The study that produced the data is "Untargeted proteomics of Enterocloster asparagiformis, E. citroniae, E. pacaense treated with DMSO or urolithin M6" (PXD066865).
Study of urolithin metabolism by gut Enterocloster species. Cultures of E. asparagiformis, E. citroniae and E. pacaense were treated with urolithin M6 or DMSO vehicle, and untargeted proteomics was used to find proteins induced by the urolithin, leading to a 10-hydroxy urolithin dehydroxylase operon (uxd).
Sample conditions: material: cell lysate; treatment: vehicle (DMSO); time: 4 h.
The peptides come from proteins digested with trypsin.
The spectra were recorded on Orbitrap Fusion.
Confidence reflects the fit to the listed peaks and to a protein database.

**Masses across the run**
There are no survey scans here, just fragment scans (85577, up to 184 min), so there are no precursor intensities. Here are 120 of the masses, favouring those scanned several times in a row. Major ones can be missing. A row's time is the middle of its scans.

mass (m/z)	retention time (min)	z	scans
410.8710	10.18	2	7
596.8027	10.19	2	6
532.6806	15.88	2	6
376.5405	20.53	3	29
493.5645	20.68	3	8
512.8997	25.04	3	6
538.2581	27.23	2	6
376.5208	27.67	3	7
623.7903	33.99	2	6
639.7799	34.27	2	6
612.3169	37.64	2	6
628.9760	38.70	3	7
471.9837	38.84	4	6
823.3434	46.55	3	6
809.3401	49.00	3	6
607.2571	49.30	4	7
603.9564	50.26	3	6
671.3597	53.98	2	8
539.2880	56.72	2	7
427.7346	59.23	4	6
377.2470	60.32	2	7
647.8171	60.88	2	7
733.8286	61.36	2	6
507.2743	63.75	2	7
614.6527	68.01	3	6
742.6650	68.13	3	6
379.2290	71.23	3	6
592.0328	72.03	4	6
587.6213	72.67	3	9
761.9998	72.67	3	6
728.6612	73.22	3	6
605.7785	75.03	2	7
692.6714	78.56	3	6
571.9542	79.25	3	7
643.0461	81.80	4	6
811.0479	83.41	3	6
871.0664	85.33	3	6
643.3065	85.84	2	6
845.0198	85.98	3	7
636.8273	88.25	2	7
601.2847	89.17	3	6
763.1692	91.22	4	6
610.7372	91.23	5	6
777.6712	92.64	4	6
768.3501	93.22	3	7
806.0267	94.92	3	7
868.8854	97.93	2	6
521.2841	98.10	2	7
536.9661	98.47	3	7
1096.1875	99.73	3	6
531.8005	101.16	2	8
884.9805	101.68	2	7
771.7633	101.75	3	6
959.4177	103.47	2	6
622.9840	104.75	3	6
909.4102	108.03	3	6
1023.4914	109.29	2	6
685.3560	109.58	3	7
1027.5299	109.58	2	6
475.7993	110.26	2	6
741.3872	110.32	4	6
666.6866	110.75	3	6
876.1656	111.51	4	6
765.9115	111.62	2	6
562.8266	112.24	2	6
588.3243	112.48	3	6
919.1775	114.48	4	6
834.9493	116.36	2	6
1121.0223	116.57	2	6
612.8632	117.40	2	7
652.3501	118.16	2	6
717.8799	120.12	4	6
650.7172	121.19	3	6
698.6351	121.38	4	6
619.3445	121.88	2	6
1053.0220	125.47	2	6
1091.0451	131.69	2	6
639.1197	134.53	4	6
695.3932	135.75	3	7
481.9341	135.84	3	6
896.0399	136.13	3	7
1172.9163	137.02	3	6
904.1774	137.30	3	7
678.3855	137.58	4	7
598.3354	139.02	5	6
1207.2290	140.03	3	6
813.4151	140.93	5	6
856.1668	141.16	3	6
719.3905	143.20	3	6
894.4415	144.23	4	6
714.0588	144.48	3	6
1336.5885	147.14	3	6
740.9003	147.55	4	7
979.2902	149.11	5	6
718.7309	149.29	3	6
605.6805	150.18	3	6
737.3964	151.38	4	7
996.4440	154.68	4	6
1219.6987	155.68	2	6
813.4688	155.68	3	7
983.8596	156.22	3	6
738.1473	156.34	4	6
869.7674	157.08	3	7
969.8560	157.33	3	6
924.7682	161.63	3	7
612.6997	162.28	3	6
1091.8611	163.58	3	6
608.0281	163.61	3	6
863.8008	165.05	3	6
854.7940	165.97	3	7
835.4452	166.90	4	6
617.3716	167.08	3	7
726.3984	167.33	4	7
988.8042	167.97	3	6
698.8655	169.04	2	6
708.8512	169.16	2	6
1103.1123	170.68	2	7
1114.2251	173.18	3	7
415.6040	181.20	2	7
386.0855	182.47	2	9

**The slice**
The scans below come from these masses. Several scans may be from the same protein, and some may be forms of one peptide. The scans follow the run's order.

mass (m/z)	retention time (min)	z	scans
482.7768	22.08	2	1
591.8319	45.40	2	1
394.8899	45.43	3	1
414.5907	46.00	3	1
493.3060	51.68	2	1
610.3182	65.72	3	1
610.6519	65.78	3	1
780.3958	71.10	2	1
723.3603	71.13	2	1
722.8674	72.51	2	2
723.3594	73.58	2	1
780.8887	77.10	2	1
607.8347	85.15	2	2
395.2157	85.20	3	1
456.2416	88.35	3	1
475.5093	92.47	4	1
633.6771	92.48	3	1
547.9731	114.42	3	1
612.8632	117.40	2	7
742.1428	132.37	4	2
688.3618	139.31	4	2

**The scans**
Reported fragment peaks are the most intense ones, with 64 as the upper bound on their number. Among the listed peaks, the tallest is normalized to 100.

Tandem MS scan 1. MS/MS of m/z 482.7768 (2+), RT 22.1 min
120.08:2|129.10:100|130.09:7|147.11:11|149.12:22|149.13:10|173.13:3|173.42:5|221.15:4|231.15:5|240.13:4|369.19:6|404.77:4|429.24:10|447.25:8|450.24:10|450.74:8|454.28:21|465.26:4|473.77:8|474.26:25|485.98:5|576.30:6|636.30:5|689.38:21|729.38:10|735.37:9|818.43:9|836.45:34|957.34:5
Top candidate: KFLEKGDK 0.99
Peaks accounted for: 129.10 y1-H2O | 836.45 y7 | 474.26 precursor-NH3 2+ | 689.38 y6 | 147.11 y1 | 429.24 y4-H2O | 818.43 b7 | 447.25 y4 | 473.77 precursor-H2O 2+ | 130.09 y1-NH3 | 576.30 y5 | 120.08 Imm-F

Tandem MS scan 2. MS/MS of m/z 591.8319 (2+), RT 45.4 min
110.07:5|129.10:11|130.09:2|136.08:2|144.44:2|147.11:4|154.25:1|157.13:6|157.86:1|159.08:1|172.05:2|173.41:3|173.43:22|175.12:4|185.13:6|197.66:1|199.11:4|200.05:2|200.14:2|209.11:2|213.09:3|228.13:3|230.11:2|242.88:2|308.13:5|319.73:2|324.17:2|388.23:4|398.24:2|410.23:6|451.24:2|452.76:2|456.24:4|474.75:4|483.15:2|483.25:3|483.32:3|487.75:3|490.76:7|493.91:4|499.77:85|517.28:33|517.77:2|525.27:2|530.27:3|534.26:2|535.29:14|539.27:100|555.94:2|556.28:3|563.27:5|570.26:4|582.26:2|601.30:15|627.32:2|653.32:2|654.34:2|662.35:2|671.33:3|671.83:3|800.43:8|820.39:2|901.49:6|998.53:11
Top candidate: IAPTAKPPVC[+58.0055]K 0.90
Peaks accounted for: 499.77 y9 2+ | 601.30 y5 | 535.29 y10 2+ | 998.53 y9 | 129.10 y1-H2O | 800.43 y7 | 490.76 y9-H2O 2+ | 901.49 y8 | 157.13 a2 | 185.13 b2 | 308.13 y2 | 147.11 y1 | 451.24 y8 2+ | 398.24 int(PTAK) | 130.09 y1-NH3

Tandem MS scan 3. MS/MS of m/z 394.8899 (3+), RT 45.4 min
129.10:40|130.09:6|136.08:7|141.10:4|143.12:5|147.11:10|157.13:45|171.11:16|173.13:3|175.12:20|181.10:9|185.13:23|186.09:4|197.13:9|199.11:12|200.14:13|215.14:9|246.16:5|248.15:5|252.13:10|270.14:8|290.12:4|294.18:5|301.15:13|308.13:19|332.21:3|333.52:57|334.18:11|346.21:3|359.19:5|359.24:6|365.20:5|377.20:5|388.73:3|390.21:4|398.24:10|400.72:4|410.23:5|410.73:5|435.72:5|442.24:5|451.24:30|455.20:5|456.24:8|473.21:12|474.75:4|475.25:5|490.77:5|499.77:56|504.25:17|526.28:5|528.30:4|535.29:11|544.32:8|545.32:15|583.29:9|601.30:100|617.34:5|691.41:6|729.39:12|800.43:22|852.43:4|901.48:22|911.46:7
Same neutral mass as scan 2, in a different charge state and at about the same time. Shared peaks include that scan's y1, y2, y5, y7, y8, y8 2+, y9 2+ and y10 2+.
Top candidate: IAPTAKPPVC[+58.0055]K 0.90
Peaks accounted for: 601.30 y5 | 333.52 y9 3+ | 499.77 y9 2+ | 157.13 a2 | 129.10 y1-H2O | 451.24 y8 2+ | 185.13 b2 | 901.48 y8 | 800.43 y7 | 308.13 y2 | 504.25 y4 | 171.11 int(PT-CO) | 200.14 int(AK) | 301.15 y5 2+ | 199.11 int(PT) | 729.39 y6 | 535.29 y10 2+ | 398.24 int(PTAK) | 252.13 int(APT-H2O) | 147.11 y1 | 181.10 int(PT-H2O) | 197.13 int(PV) | 270.14 int(APT) | 130.09 y1-NH3 | 294.18 int(PPV) | 490.77 y9-H2O 2+ | 365.20 y6 2+ | 455.20 int(PPVC[+58.0055]) | 442.24 y8-H2O 2+ | 526.28 y10-H2O 2+ | 400.72 y7 2+ | 290.12 y2-H2O | 388.73 b8 2+

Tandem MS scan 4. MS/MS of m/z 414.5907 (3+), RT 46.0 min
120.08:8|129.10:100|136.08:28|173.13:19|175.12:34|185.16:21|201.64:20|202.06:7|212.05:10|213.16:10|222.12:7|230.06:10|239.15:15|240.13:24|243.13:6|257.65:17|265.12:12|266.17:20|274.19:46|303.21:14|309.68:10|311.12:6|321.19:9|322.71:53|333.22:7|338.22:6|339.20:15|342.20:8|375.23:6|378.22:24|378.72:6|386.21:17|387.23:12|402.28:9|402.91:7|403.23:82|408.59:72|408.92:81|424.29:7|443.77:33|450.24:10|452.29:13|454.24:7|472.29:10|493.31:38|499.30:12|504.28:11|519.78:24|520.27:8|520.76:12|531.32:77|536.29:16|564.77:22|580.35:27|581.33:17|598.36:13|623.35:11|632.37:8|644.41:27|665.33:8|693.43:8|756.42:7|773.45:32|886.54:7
Top candidate: QKVIEIKEVR 0.99
Peaks accounted for: 403.23 y3 | 408.92 precursor-NH3 3+ | 531.32 y4 | 408.59 precursor-H2O 3+ | 322.71 y5 2+ | 274.19 y2 | 493.31 y8 2+ | 175.12 y1 | 443.77 y7 2+ | 773.45 y6 | 644.41 y5 | 580.35 b5-H2O | 378.22 y6-H2O 2+ | 240.13 b2-NH3 | 185.16 int(VI-CO) | 266.17 y4 2+ | 257.65 y4-NH3 2+ | 581.33 b5-NH3 | 239.15 b2-H2O | 339.20 b3-NH3 | 452.29 b4-NH3 | 387.23 y6 2+ | 213.16 int(VI) | 693.43 b6-H2O | 120.08 b2-H2O 2+ | 342.20 int(VIE) | 886.54 y7 | 756.42 y6-NH3 | 243.13 int(IE) | 378.72 y6-NH3 2+ | 338.22 b3-H2O

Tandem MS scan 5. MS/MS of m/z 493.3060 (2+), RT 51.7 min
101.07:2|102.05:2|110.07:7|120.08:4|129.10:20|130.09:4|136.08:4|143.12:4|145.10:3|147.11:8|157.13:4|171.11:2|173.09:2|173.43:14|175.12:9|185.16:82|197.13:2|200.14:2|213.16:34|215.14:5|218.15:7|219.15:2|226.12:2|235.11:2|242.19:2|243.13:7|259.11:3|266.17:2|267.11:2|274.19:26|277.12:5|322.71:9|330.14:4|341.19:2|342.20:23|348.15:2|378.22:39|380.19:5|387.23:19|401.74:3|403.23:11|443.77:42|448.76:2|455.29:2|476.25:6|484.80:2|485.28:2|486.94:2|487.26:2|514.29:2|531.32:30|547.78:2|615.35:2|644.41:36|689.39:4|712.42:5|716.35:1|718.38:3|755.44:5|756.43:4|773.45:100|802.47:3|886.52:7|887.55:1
Compared with scan 4, the neutral mass is about 256.15 Da lighter. Recurring here: that scan's y3, y4, y4 2+, y5, y5 2+, y6, y6 2+ and y7 2+.
Top candidate: VIEIKEVR 0.98
Peaks accounted for: 773.45 y6 | 185.16 a2 | 443.77 y7 2+ | 378.22 y6-H2O 2+ | 644.41 y5 | 213.16 b2 | 531.32 y4 | 274.19 y2 | 342.20 b3 | 387.23 y6 2+ | 403.23 y3 | 175.12 y1 | 322.71 y5 2+ | 243.13 int(IE) | 755.44 y6-H2O | 215.14 int(IE-CO) | 712.42 b6 | 756.43 y6-NH3 | 102.05 Imm-E | 455.29 b4 | 514.29 y4-NH3 | 242.19 int(IK) | 266.17 y4 2+

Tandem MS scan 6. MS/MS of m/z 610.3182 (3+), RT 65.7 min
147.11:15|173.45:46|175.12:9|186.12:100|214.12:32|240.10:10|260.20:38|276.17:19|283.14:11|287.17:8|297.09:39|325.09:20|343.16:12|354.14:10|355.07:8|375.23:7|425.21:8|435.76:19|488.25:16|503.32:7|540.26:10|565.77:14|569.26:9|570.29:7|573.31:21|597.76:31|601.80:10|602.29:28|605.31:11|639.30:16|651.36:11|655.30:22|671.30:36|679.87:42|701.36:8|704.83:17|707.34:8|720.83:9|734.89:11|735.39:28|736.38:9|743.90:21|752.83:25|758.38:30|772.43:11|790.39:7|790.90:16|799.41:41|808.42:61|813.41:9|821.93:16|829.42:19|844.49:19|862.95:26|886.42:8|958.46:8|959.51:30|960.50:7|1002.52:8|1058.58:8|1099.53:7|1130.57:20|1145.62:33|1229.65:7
Top candidate: NVEQGGVSVDGNAVKDIK 0.99
Peaks accounted for: 186.12 a2 | 808.42 y16 2+ | 679.87 y14 2+ | 799.41 y16-H2O 2+ | 260.20 y2 | 1145.62 y11 | 214.12 b2 | 959.51 y9 | 735.39 y15-NH3 2+ | 743.90 y15 2+ | 573.31 y11 2+ | 844.49 y8 | 147.11 y1 | 343.16 b3 | 651.36 y13 2+ | 734.89 y15-H2O 2+ | 1058.58 y10 | 375.23 y3 | 503.32 y4
Likely interfering peptide: TSSNRILTEAGVNPDTR (3+), giving 175.12 y1 | 276.17 y2 | 488.25 y4 | 602.29 y5 | 701.36 y6 | 758.38 y7 | 829.42 y8 | 958.46 y9 | 1002.52 b9 | 1229.65 b12

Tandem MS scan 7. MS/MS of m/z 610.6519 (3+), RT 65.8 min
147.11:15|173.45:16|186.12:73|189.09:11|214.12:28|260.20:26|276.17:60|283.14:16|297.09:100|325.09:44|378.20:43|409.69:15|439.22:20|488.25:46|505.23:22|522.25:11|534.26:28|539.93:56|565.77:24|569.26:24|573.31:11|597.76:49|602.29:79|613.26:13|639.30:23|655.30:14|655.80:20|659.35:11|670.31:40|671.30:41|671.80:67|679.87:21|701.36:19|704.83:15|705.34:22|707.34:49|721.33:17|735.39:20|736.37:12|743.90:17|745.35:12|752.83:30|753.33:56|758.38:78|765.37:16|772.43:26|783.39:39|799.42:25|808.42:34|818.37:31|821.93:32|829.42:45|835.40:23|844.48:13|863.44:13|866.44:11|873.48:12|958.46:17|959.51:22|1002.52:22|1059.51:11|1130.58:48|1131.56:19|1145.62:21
Top candidate: NVEQGGVSVDGNAVKDIK isolated at M+1 0.90
Peaks accounted for: 186.12 a2 | 808.42 y16 2+ | 214.12 b2 | 260.20 y2 | 799.42 y16-H2O 2+ | 959.51 y9 | 679.87 y14 2+ | 1145.62 y11 | 735.39 y15-NH3 2+ | 743.90 y15 2+ | 147.11 y1 | 844.48 y8 | 573.31 y11 2+

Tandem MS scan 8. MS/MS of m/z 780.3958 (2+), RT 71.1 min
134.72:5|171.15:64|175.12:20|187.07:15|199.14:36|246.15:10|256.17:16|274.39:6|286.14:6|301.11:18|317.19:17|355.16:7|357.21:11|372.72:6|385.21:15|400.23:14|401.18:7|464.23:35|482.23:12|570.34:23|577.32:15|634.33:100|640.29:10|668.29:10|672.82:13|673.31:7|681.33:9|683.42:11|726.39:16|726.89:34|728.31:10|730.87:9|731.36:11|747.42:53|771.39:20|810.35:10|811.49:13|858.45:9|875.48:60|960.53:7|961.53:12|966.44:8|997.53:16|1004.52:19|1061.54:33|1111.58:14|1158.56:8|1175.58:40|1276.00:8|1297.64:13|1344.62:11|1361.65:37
Top candidate: VVGENGEQLGIM(ox)AAR 0.99
Peaks accounted for: 634.33 y6 | 171.15 a2 | 875.48 y8 | 747.42 y7 | 1175.58 y11 | 1361.65 y13 | 199.14 b2 | 464.23 y4 | 1061.54 y10 | 570.34 y6-CH4SO | 771.39 precursor-H2O 2+ | 175.12 y1 | 1004.52 y9 | 301.11 int(GEN) | 317.19 y3 | 256.17 b3 | 385.21 b4 | 187.07 int(GE) | 577.32 y5 | 1111.58 y11-CH4SO | 400.23 y4-CH4SO | 1297.64 y13-CH4SO | 672.82 y13-NH3 2+ | 482.23 b5-NH3 | 1344.62 y13-NH3 | 683.42 y7-CH4SO | 357.21 a4 | 246.15 y2 | 668.29 b7-NH3 | 858.45 y8-NH3 | 681.33 y13 2+ | 1158.56 y11-NH3 | 286.14 int(VGE)

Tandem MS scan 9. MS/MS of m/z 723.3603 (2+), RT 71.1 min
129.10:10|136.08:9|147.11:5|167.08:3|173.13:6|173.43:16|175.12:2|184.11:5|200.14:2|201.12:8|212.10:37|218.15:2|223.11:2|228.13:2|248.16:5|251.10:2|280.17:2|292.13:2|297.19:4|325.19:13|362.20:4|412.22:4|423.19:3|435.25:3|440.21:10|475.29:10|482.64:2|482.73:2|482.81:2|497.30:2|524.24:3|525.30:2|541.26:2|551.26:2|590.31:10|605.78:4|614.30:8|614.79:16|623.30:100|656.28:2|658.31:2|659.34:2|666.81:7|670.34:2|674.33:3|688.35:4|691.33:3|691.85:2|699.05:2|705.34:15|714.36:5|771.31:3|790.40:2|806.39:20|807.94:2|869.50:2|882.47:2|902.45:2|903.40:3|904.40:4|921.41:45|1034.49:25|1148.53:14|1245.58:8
Top candidate: LSPNIDTN(deam)DLNTK 0.99
Peaks accounted for: 623.30 y11 2+ | 921.41 y8 | 212.10 int(PN) | 1034.49 y9 | 806.39 y7 | 614.79 y11-NH3 2+ | 705.34 y6 | 1148.53 y10 | 325.19 int(PNI) | 129.10 y1-H2O | 590.31 y5 | 440.21 int(PNID) | 475.29 y4 | 1245.58 y11 | 614.30 y11-H2O 2+ | 201.12 b2 | 666.81 y12 2+ | 173.13 a2 | 147.11 y1 | 248.16 y2 | 184.11 int(PN-CO) | 362.20 y3 | 412.22 b4 | 903.40 y8-H2O | 497.30 a5 | 541.26 int(PNIDT) | 228.13 int(NI) | 656.28 int(PNIDTN(deam)) | 525.30 b5 | 280.17 b3-H2O | 200.14 int(NI-CO)

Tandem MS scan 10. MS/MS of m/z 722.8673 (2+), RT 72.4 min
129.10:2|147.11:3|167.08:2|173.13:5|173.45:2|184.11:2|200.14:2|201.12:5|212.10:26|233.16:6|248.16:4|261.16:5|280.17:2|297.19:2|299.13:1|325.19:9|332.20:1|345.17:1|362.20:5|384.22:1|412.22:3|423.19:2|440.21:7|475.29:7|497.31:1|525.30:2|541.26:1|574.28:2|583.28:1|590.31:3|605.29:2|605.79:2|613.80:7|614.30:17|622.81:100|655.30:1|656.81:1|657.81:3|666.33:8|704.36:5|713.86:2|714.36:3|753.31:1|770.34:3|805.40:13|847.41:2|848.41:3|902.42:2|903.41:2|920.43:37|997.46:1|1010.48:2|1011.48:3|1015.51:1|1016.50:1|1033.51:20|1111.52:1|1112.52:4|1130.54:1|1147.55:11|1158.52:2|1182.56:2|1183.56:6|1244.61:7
Relative to scan 9, the neutral mass is about 0.99 Da lighter. The peaks in common include scan 9's b2, b4, b5, y1, y2, y3, y4 and y5. Shifted by that mass: scan 9's y6 to 704.36, y7 to 805.40, y8 to 920.43, y9 to 1033.51, y10 to 1147.55.
Top candidate: LSPNIDTNDLNTK 0.99
Peaks accounted for: 622.81 y11 2+ | 920.43 y8 | 212.10 int(PN) | 1033.51 y9 | 614.30 y11-NH3 2+ | 805.40 y7 | 1147.55 y10 | 325.19 int(PNI) | 666.33 y12 2+ | 613.80 y11-H2O 2+ | 475.29 y4 | 1244.61 y11 | 440.21 int(PNID) | 362.20 y3 | 704.36 y6 | 201.12 b2 | 173.13 a2 | 248.16 y2 | 412.22 b4 | 590.31 y5 | 147.11 y1 | 714.36 precursor-NH3 2+ | 657.81 y12-NH3 2+ | 713.86 precursor-H2O 2+ | 184.11 int(PN-CO) | 902.42 y8-H2O | 903.41 y8-NH3 | 574.28 y10 2+ | 525.30 b5 | 280.17 b3-H2O | 129.10 y1-H2O | 1130.54 y10-NH3 | 345.17 y3-NH3 | 497.31 a5 | 384.22 a4 | 1015.51 y9-H2O | 299.13 int(SPN) | 1016.50 y9-NH3 | 655.30 int(PNIDTN)
Likely interfering peptide: IFATYTQEQVDK (2+), giving 261.16 b2 | 332.20 b3 | 847.41 y7 | 1010.48 y8 | 1111.52 y9 | 1182.56 y10

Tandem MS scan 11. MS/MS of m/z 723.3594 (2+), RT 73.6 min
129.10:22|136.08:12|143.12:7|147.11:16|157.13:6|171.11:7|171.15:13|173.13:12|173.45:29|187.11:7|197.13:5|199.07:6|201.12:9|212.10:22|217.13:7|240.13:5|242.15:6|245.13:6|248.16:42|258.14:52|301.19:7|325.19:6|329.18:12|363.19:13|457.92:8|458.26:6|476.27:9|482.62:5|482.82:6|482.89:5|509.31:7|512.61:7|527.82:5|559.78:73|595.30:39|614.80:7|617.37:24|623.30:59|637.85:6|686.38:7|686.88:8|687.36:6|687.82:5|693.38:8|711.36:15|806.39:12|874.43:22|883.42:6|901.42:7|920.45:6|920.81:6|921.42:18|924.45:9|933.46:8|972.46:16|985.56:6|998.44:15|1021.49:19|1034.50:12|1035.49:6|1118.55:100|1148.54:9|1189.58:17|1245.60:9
Same precursor as scan 9, but 2 min later. A modification may sit on another residue here, which would move the fragments between the two sites. Recurring here: scan 9's y1, y2, y7, y8, y9, y10, y11 and y11 2+.
Top candidate: LSPNIDTNDLN(deam)TK 0.99
Peaks accounted for: 623.30 y11 2+ | 248.16 y2 | 129.10 y1-H2O | 921.42 y8 | 147.11 y1 | 363.19 y3 | 1034.50 y9 | 173.13 a2 | 806.39 y7 | 476.27 y4 | 201.12 b2 | 1245.60 y11 | 1148.54 y10 | 458.26 y4-H2O | 325.19 int(PNI)

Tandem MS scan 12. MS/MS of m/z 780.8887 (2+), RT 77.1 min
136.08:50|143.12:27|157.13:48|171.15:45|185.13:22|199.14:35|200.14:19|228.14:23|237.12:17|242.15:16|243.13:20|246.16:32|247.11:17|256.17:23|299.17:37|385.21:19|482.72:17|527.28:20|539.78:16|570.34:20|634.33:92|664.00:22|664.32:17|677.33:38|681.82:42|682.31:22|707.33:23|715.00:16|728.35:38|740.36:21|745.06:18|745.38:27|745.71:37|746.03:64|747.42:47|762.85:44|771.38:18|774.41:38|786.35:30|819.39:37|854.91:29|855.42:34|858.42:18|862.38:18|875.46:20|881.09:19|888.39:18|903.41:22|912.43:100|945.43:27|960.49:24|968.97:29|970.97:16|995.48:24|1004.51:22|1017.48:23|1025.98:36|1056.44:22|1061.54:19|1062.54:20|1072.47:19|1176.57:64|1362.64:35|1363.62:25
Against scan 8, the neutral mass is about 0.99 Da heavier. Shared peaks include that scan's b3, b4, y2, y6, y7, y8, y9 and y10. Shifted by that mass, divided by the ion's charge: that scan's y11 to 1176.57, y13 to 1362.64, y13 2+ to 681.82.
Top candidate: VVGEN(deam)GEQLGIM(ox)AAR 0.90
Peaks accounted for: 634.33 y6 | 1176.57 y11 | 747.42 y7 | 171.15 a2 | 681.82 y13 2+ | 299.17 int(QLG) | 1362.64 y13 | 199.14 b2 | 246.16 y2 | 256.17 b3 | 1004.51 y9 | 875.46 y8 | 1062.54 y10 iso1 | 1061.54 y10 | 385.21 b4

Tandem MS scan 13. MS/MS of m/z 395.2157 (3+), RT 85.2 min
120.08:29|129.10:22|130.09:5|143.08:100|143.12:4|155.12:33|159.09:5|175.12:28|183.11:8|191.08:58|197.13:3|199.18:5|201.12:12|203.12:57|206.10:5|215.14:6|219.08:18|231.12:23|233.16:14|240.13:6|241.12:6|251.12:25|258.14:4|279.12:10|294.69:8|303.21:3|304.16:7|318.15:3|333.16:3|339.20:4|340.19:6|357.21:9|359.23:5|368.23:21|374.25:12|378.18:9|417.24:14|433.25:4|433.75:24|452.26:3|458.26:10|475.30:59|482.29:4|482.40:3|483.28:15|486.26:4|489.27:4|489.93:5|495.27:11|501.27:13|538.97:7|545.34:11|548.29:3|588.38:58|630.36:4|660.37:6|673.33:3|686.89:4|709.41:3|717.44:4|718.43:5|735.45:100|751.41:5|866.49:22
Top candidate: SMVMFLTAKR 0.99
Peaks accounted for: 735.45 y6 | 475.30 y4 | 588.38 y5 | 191.08 a2 | 203.12 int(MV-CO) | 120.08 Imm-F | 175.12 y1 | 251.12 int(MF-CO) | 433.75 y7 2+ | 231.12 int(MV) | 866.49 y7 | 368.23 y6 2+ | 219.08 b2 | 483.28 y8 2+ | 374.25 y3 | 279.12 int(MF) | 378.18 int(VMF) | 294.69 y5 2+ | 215.14 int(LT) | 718.43 y6-NH3 | 717.44 y6-H2O | 197.13 int(LT-H2O) | 303.21 y2 | 318.15 b3

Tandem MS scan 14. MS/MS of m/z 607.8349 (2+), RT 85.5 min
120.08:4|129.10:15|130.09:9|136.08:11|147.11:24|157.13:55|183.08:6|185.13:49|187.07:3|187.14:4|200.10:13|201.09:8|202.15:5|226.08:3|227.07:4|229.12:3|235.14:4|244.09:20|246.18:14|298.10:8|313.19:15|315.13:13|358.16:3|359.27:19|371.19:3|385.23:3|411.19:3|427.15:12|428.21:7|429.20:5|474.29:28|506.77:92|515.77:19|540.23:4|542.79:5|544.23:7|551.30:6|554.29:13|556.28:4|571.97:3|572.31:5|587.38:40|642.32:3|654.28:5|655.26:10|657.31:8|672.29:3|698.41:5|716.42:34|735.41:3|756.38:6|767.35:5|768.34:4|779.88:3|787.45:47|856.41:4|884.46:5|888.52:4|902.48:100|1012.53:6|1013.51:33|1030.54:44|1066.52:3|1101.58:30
Top candidate: LAQDAELDLVK 0.99
Peaks accounted for: 902.48 y8 | 506.77 y9-H2O 2+ | 157.13 a2 | 185.13 b2 | 787.45 y7 | 1030.54 y9 | 587.38 y5 | 716.42 y6 | 1013.51 y9-NH3 | 1101.58 y10 | 474.29 y4 | 147.11 y1 | 244.09 int(QD) | 359.27 y3 | 515.77 y9 2+ | 129.10 y1-H2O | 313.19 b3 | 246.18 y2 | 200.10 int(AQ) | 315.13 int(AQD) | 130.09 y1-NH3 | 201.09 int(AE) | 428.21 b4 | 1012.53 y9-H2O | 183.08 int(AE-H2O) | 551.30 y10 2+ | 698.41 y6-H2O | 187.07 int(DA) | 411.19 b4-NH3 | 358.16 int(ELD) | 229.12 int(LD) | 385.23 y7-H2O 2+

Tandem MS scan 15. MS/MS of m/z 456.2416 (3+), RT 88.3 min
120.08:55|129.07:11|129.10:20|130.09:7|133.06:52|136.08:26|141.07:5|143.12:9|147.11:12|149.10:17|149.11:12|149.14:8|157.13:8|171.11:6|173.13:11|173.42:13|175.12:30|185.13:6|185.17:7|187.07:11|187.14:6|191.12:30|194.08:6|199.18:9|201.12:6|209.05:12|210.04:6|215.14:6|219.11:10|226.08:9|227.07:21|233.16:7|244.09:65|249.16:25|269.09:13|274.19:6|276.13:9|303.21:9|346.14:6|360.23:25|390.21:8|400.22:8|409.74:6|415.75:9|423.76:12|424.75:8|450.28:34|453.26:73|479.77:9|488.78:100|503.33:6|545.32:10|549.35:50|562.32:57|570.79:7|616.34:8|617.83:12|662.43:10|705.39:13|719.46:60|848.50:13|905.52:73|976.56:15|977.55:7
Top candidate: DQFAGEGLVFKR 0.99
Peaks accounted for: 488.78 y9 2+ | 453.26 y8 2+ | 905.52 y8 | 244.09 b2 | 719.46 y6 | 562.32 y10 2+ | 120.08 Imm-F | 549.35 y4 | 450.28 y3 | 175.12 y1 | 191.12 int(FA-CO) | 360.23 y6 2+ | 227.07 b2-NH3 | 976.56 y9 | 848.50 y7 | 617.83 y11-NH3 2+ | 129.07 int(AG) | 187.07 int(GE) | 219.11 int(FA) | 662.43 y5 | 479.77 y9-H2O 2+ | 143.12 int(GL-CO) | 303.21 y2 | 226.08 b2-H2O | 276.13 int(QF) | 415.75 y7-H2O 2+ | 424.75 y7 2+ | 171.11 int(GL)

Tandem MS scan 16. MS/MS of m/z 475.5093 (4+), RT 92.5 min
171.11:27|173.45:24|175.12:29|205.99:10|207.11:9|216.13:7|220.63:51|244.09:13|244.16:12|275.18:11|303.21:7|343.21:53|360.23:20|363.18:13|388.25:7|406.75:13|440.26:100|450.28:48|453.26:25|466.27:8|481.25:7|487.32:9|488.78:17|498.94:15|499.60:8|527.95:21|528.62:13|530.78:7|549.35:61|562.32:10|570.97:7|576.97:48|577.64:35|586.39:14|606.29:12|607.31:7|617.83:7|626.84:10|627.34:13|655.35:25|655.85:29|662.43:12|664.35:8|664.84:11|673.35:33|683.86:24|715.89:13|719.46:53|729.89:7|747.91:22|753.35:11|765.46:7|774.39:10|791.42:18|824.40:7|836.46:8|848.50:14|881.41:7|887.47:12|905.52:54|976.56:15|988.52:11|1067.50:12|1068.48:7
Compared with scan 15, the neutral mass is about 532.31 Da heavier. The peaks in common include that scan's y6, y6 2+, y7, y8, y8 2+, y9, y9 2+ and y10 2+.
Top candidate: AVFSKDQFAGEGLVFKR 0.99
Peaks accounted for: 549.35 y4 | 905.52 y8 | 719.46 y6 | 450.28 y3 | 576.97 y15 3+ | 175.12 y1 | 171.11 b2 | 453.26 y8 2+ | 683.86 y12 2+ | 747.91 y13 2+ | 527.95 y14 3+ | 360.23 y6 2+ | 791.42 y14 2+ | 488.78 y9 2+ | 976.56 y9 | 498.94 y13 3+ | 848.50 y7 | 244.09 int(DQ) | 662.43 y5 | 275.18 y4 2+ | 562.32 y10 2+ | 216.13 int(SK) | 617.83 y11-NH3 2+ | 303.21 y2

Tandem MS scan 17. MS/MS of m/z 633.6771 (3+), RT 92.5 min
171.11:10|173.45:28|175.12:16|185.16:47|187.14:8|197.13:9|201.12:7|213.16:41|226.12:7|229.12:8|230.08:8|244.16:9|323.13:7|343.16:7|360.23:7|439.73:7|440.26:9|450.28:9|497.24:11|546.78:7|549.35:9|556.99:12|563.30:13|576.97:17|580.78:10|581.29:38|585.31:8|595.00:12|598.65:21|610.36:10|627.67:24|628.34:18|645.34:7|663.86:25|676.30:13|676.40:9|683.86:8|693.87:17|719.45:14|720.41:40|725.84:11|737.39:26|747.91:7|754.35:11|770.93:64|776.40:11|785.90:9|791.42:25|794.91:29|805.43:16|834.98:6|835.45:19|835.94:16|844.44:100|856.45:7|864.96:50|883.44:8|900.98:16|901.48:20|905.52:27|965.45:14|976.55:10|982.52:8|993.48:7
The same neutral mass as scan 16, at another charge and at about the same time. The peaks in common include that scan's y6, y6 2+, y8, y9, y12 2+, y13 2+, y14 2+ and y15 3+.
Top candidate: AVFSKDQFAGEGLVFKR 0.99
Peaks accounted for: 864.96 y15 2+ | 905.52 y8 | 791.42 y14 2+ | 627.67 precursor-H2O 3+ | 576.97 y15 3+ | 175.12 y1 | 719.45 y6 | 776.40 b7 | 976.55 y9 | 171.11 b2 | 549.35 y4 | 450.28 y3 | 683.86 y12 2+ | 360.23 y6 2+ | 747.91 y13 2+ | 856.45 y15-NH3 2+

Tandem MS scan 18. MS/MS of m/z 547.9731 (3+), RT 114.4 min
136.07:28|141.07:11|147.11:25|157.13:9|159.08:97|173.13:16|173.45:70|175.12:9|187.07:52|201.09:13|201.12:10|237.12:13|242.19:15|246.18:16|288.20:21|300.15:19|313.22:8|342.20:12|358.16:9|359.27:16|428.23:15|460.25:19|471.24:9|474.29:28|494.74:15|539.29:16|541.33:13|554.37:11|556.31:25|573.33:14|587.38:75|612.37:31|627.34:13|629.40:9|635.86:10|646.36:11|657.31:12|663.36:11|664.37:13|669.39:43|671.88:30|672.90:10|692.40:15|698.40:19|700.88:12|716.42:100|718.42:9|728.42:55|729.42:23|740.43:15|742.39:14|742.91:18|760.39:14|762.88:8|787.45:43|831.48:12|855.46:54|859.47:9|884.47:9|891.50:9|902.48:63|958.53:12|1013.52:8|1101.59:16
Compared with scan 14, this peptide measures about 427.24 Da heavier. Recurring here: scan 14's y2, y3, y4, y5, y6, y7, y8 and y10. Moved by the same mass: scan 14's b2 to 612.37 (b6 here), b3 to 740.43 (b7 here), b4 to 855.46 (b8 here).
Top candidate: DALKLAQDAELDLVK 0.99
Peaks accounted for: 716.42 y6 | 159.08 a2 | 587.38 y5 | 902.48 y8 | 728.42 y13 2+ | 855.46 b8 | 187.07 b2 | 787.45 y7 | 612.37 b6 | 671.88 y12 2+ | 474.29 y4 | 147.11 y1 | 698.40 y6-H2O | 300.15 b3 | 359.27 y3 | 246.18 y2 | 1101.59 y10 | 428.23 b8 2+ | 740.43 b7 | 242.19 int(LK) | 541.33 b5 | 201.09 int(AE) | 342.20 int(LDL) | 663.36 y12-NH3 2+ | 358.16 int(ELD) | 884.47 y8-H2O | 471.24 int(ELDL) | 313.22 int(ALK) | 1013.52 y9-NH3

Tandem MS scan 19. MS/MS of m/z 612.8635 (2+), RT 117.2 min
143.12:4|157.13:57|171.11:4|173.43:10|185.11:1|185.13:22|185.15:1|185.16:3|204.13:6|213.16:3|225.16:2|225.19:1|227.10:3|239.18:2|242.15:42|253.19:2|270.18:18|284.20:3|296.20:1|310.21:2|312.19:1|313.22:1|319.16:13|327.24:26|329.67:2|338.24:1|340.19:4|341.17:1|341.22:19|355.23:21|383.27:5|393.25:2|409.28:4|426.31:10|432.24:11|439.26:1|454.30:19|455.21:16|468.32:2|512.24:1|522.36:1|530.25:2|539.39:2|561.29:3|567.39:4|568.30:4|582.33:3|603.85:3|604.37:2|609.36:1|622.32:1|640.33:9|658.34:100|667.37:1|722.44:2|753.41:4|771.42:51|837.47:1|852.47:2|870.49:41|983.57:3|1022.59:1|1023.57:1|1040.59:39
Top candidate: QLLELVPGDLK 0.40 / other 0.60
Peaks accounted for: 242.15 b2 | 870.49 y8 | 327.24 a3 | 355.23 b3 | 432.24 y4 | 983.57 y9 | 603.85 precursor-H2O 2+ | 310.21 int(LVP) | 439.26 int(ELVP)

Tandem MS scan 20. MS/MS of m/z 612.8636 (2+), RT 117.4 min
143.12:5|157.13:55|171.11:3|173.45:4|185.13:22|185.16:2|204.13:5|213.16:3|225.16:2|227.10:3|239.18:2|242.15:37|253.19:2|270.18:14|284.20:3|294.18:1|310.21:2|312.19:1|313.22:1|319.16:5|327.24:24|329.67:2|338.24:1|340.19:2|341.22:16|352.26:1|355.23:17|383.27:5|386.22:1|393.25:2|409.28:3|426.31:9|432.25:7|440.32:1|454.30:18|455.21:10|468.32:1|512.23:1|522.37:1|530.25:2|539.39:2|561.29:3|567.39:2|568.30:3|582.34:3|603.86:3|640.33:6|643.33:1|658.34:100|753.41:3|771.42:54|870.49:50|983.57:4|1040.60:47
Top candidate: QLLELVPGDLK 0.40 / LGIGLLPEERK 0.10 / other 0.50
Another sequence also explains some of the peaks.
Fragments explained for the leading candidate: 870.49 y8 | 242.15 b2 | 327.24 a3 | 355.23 b3 | 432.25 y4 | 983.57 y9 | 603.86 precursor-H2O 2+ | 310.21 int(LVP)

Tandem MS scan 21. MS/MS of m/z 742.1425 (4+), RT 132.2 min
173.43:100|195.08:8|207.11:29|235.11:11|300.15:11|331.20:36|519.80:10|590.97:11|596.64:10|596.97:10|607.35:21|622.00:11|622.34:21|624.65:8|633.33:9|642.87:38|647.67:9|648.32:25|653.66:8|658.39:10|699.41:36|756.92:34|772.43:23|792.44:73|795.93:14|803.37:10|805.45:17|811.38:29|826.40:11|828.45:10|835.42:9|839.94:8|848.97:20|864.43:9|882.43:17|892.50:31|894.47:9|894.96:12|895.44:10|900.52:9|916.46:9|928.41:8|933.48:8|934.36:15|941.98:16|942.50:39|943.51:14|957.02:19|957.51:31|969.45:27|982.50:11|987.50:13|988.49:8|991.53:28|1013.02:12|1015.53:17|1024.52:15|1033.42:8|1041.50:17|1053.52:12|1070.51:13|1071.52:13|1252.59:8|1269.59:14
Top candidate: SKYILDDFAESLADIAVVDKPSKVEGR 0.99
Peaks accounted for: 792.44 y15 2+ | 642.87 y12 2+ | 699.41 y13 2+ | 756.92 y14 2+ | 892.50 y17 2+ | 957.51 y18 2+ iso1 | 772.43 y7 | 607.35 y11 2+ | 848.97 y16 2+ | 957.02 y18 2+ | 1015.53 y9 | 1024.52 b19-H2O 2+ | 1269.59 b11 | 1053.52 b9 | 982.50 b8 | 300.15 int(LAD) | 835.42 b7 | 900.52 y8 | 1252.59 b11-NH3

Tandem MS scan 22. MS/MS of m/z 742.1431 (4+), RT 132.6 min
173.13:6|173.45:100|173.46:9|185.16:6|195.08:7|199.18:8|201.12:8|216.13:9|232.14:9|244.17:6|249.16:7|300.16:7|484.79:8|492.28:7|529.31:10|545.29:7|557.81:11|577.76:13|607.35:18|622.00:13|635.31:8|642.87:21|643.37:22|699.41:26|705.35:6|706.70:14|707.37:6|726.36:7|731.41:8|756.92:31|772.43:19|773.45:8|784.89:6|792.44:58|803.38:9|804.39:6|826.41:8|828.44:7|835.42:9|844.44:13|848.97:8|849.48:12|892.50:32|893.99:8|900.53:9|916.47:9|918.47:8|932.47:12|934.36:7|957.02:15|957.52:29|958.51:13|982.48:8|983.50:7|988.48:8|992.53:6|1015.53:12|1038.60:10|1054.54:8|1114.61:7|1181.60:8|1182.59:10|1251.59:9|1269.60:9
The same precursor as scan 21 and at about the same time. Recurring here: that scan's y11 2+, y12 2+, y13 2+, y14 2+, y15 2+, y16 2+, y17 2+ and y18 2+.
Top candidate: SKYILDDFAESLADIAVVDKPSKVEGR 0.99
Peaks accounted for: 792.44 y15 2+ | 892.50 y17 2+ | 756.92 y14 2+ | 957.52 y18 2+ iso1 | 699.41 y13 2+ | 643.37 y12 2+ iso1 | 642.87 y12 2+ | 772.43 y7 | 607.35 y11 2+ | 957.02 y18 2+ | 557.81 y10 2+ | 1182.59 b10 | 835.42 b7 | 1251.59 b11-H2O | 1269.60 b11 | 216.13 b2 | 232.14 y2 | 900.53 y8 | 848.97 y16 2+ | 201.12 int(SL) | 635.31 b11 2+ | 982.48 b8 | 492.28 b4 | 300.16 int(LAD) | 1114.61 y10 | 992.53 y19 2+ | 784.89 b14 2+ | 173.13 int(SL-CO)

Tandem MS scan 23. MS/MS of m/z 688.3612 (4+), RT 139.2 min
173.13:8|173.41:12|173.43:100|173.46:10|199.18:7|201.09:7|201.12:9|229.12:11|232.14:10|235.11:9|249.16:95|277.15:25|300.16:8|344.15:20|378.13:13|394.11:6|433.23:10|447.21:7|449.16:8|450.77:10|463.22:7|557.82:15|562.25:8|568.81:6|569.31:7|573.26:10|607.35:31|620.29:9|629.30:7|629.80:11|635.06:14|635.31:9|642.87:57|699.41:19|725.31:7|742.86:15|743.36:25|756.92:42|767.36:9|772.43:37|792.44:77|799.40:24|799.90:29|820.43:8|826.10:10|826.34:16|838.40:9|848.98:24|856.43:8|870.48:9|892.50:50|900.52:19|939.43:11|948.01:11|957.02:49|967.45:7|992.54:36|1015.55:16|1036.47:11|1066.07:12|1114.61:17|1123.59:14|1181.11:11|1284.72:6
Compared with scan 21, this peptide measures about 215.13 Da lighter. Shared peaks include scan 21's y11 2+, y12 2+, y13 2+, y14 2+, y15 2+, y16 2+, y17 2+ and y18 2+. Moved by the same mass: scan 21's b7 to 620.29 (b5 here), b8 to 767.36 (b6 here), b9 to 838.40 (b7 here).
Top candidate: YILDDFAESLADIAVVDKPSKVEGR 0.99
Peaks accounted for: 249.16 a2 | 792.44 y15 2+ | 642.87 y12 2+ | 892.50 y17 2+ | 957.02 y18 2+ | 756.92 y14 2+ | 772.43 y7 | 992.54 y19 2+ | 607.35 y11 2+ | 277.15 b2 | 848.98 y16 2+ | 344.15 int(LDD) | 699.41 y13 2+ | 900.52 y8 | 1114.61 y10 | 1015.55 y9 | 557.82 y10 2+ | 1123.59 y21 2+ | 378.13 int(DDF) | 1066.07 y20 2+ | 948.01 y18-H2O 2+ | 229.12 int(LD) | 1181.11 y22 2+ | 1036.47 b9-H2O | 450.77 y8 2+ | 232.14 y2 | 620.29 b5 | 201.12 int(SL) | 838.40 b7 | 767.36 b6 | 173.13 int(SL-CO) | 300.16 int(LAD) | 201.09 int(AE) | 1284.72 y12

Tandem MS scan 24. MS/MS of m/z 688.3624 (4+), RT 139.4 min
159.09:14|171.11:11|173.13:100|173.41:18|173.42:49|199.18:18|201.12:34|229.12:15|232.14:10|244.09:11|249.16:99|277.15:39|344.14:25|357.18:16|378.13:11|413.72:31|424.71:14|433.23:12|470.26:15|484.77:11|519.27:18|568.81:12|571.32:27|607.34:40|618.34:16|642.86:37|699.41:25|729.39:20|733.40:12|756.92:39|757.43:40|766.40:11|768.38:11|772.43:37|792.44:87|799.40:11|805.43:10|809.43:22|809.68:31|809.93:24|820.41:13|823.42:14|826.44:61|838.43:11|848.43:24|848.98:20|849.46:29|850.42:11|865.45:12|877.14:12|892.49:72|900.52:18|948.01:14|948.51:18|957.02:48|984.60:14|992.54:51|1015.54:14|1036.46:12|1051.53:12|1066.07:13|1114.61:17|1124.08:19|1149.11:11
The same precursor as scan 23 and at about the same time. Shared peaks include that scan's y13 2+, y14 2+, y15 2+, y16 2+, y17 2+, y18 2+, y19 2+ and y20 2+.
Top candidate: YILDDFAESLADIAVVDKPSKVEGR 0.99
Peaks accounted for: 173.13 int(SL-CO) | 249.16 a2 | 792.44 y15 2+ | 892.49 y17 2+ | 992.54 y19 2+ | 957.02 y18 2+ | 607.34 y11 2+ | 757.43 y14 2+ iso1 | 277.15 b2 | 756.92 y14 2+ | 772.43 y7 | 642.86 y12 2+ | 201.12 int(SL) | 571.32 y5-NH3 | 699.41 y13 2+ | 344.14 int(LDD) | 848.98 y16 2+ | 900.52 y8 | 948.51 y18-NH3 2+ | 1114.61 y10 | 229.12 int(LD) | 1015.54 y9 | 948.01 y18-H2O 2+ | 1066.07 y20 2+ | 1036.46 b9-H2O | 171.11 int(AV) | 378.13 int(DDF) | 232.14 y2

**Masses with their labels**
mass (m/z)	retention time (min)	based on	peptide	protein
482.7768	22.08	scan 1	KFLEKGDK	infC
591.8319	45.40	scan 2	IAPTAKPPVC[+58.0055]K	infC
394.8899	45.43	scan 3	IAPTAKPPVC[+58.0055]K	infC
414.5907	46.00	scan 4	QKVIEIKEVR	infC
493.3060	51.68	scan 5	VIEIKEVR	infC
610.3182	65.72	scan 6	NVEQGGVSVDGNAVKDIK	tyrS
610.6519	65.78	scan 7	NVEQGGVSVDGNAVKDIK isolated at M+1	tyrS
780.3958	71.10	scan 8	VVGENGEQLGIM(ox)AAR	infC
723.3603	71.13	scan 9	LSPNIDTN(deam)DLNTK	infC
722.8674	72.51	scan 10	LSPNIDTNDLNTK	infC
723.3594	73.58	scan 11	LSPNIDTNDLN(deam)TK	infC
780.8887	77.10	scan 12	VVGEN(deam)GEQLGIM(ox)AAR	infC
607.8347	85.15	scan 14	LAQDAELDLVK	infC
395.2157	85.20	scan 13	SMVMFLTAKR	infC
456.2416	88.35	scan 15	DQFAGEGLVFKR	tyrS
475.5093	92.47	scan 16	AVFSKDQFAGEGLVFKR	tyrS
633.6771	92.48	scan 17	AVFSKDQFAGEGLVFKR	tyrS
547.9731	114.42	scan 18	DALKLAQDAELDLVK	infC
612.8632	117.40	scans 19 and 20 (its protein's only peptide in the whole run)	QLLELVPGDLK (only a guess)	topB, if the peptide is right (rests on one peptide)
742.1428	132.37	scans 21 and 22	SKYILDDFAESLADIAVVDKPSKVEGR	infC
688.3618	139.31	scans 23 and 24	YILDDFAESLADIAVVDKPSKVEGR	infC

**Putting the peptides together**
- Scans 1, 2, 3, 4, 5, 8, 9, 10, 11, 12, 13, 14, 18, 21, 22, 23 and 24: 11 peptides of Translation initiation factor IF-3 (infC, C0D2Q1, [Clostridium] asparagiforme). These scans cover residues 32-72, 94-116, 122-129 and 147-183 of its 183 residues.
- Scans 6, 7, 15, 16 and 17: 3 peptides of Tyrosine--tRNA ligase (tyrS, A0A3E2VIU5, Enterocloster citroniae). These scans cover residues 363-397 of its 408 residues.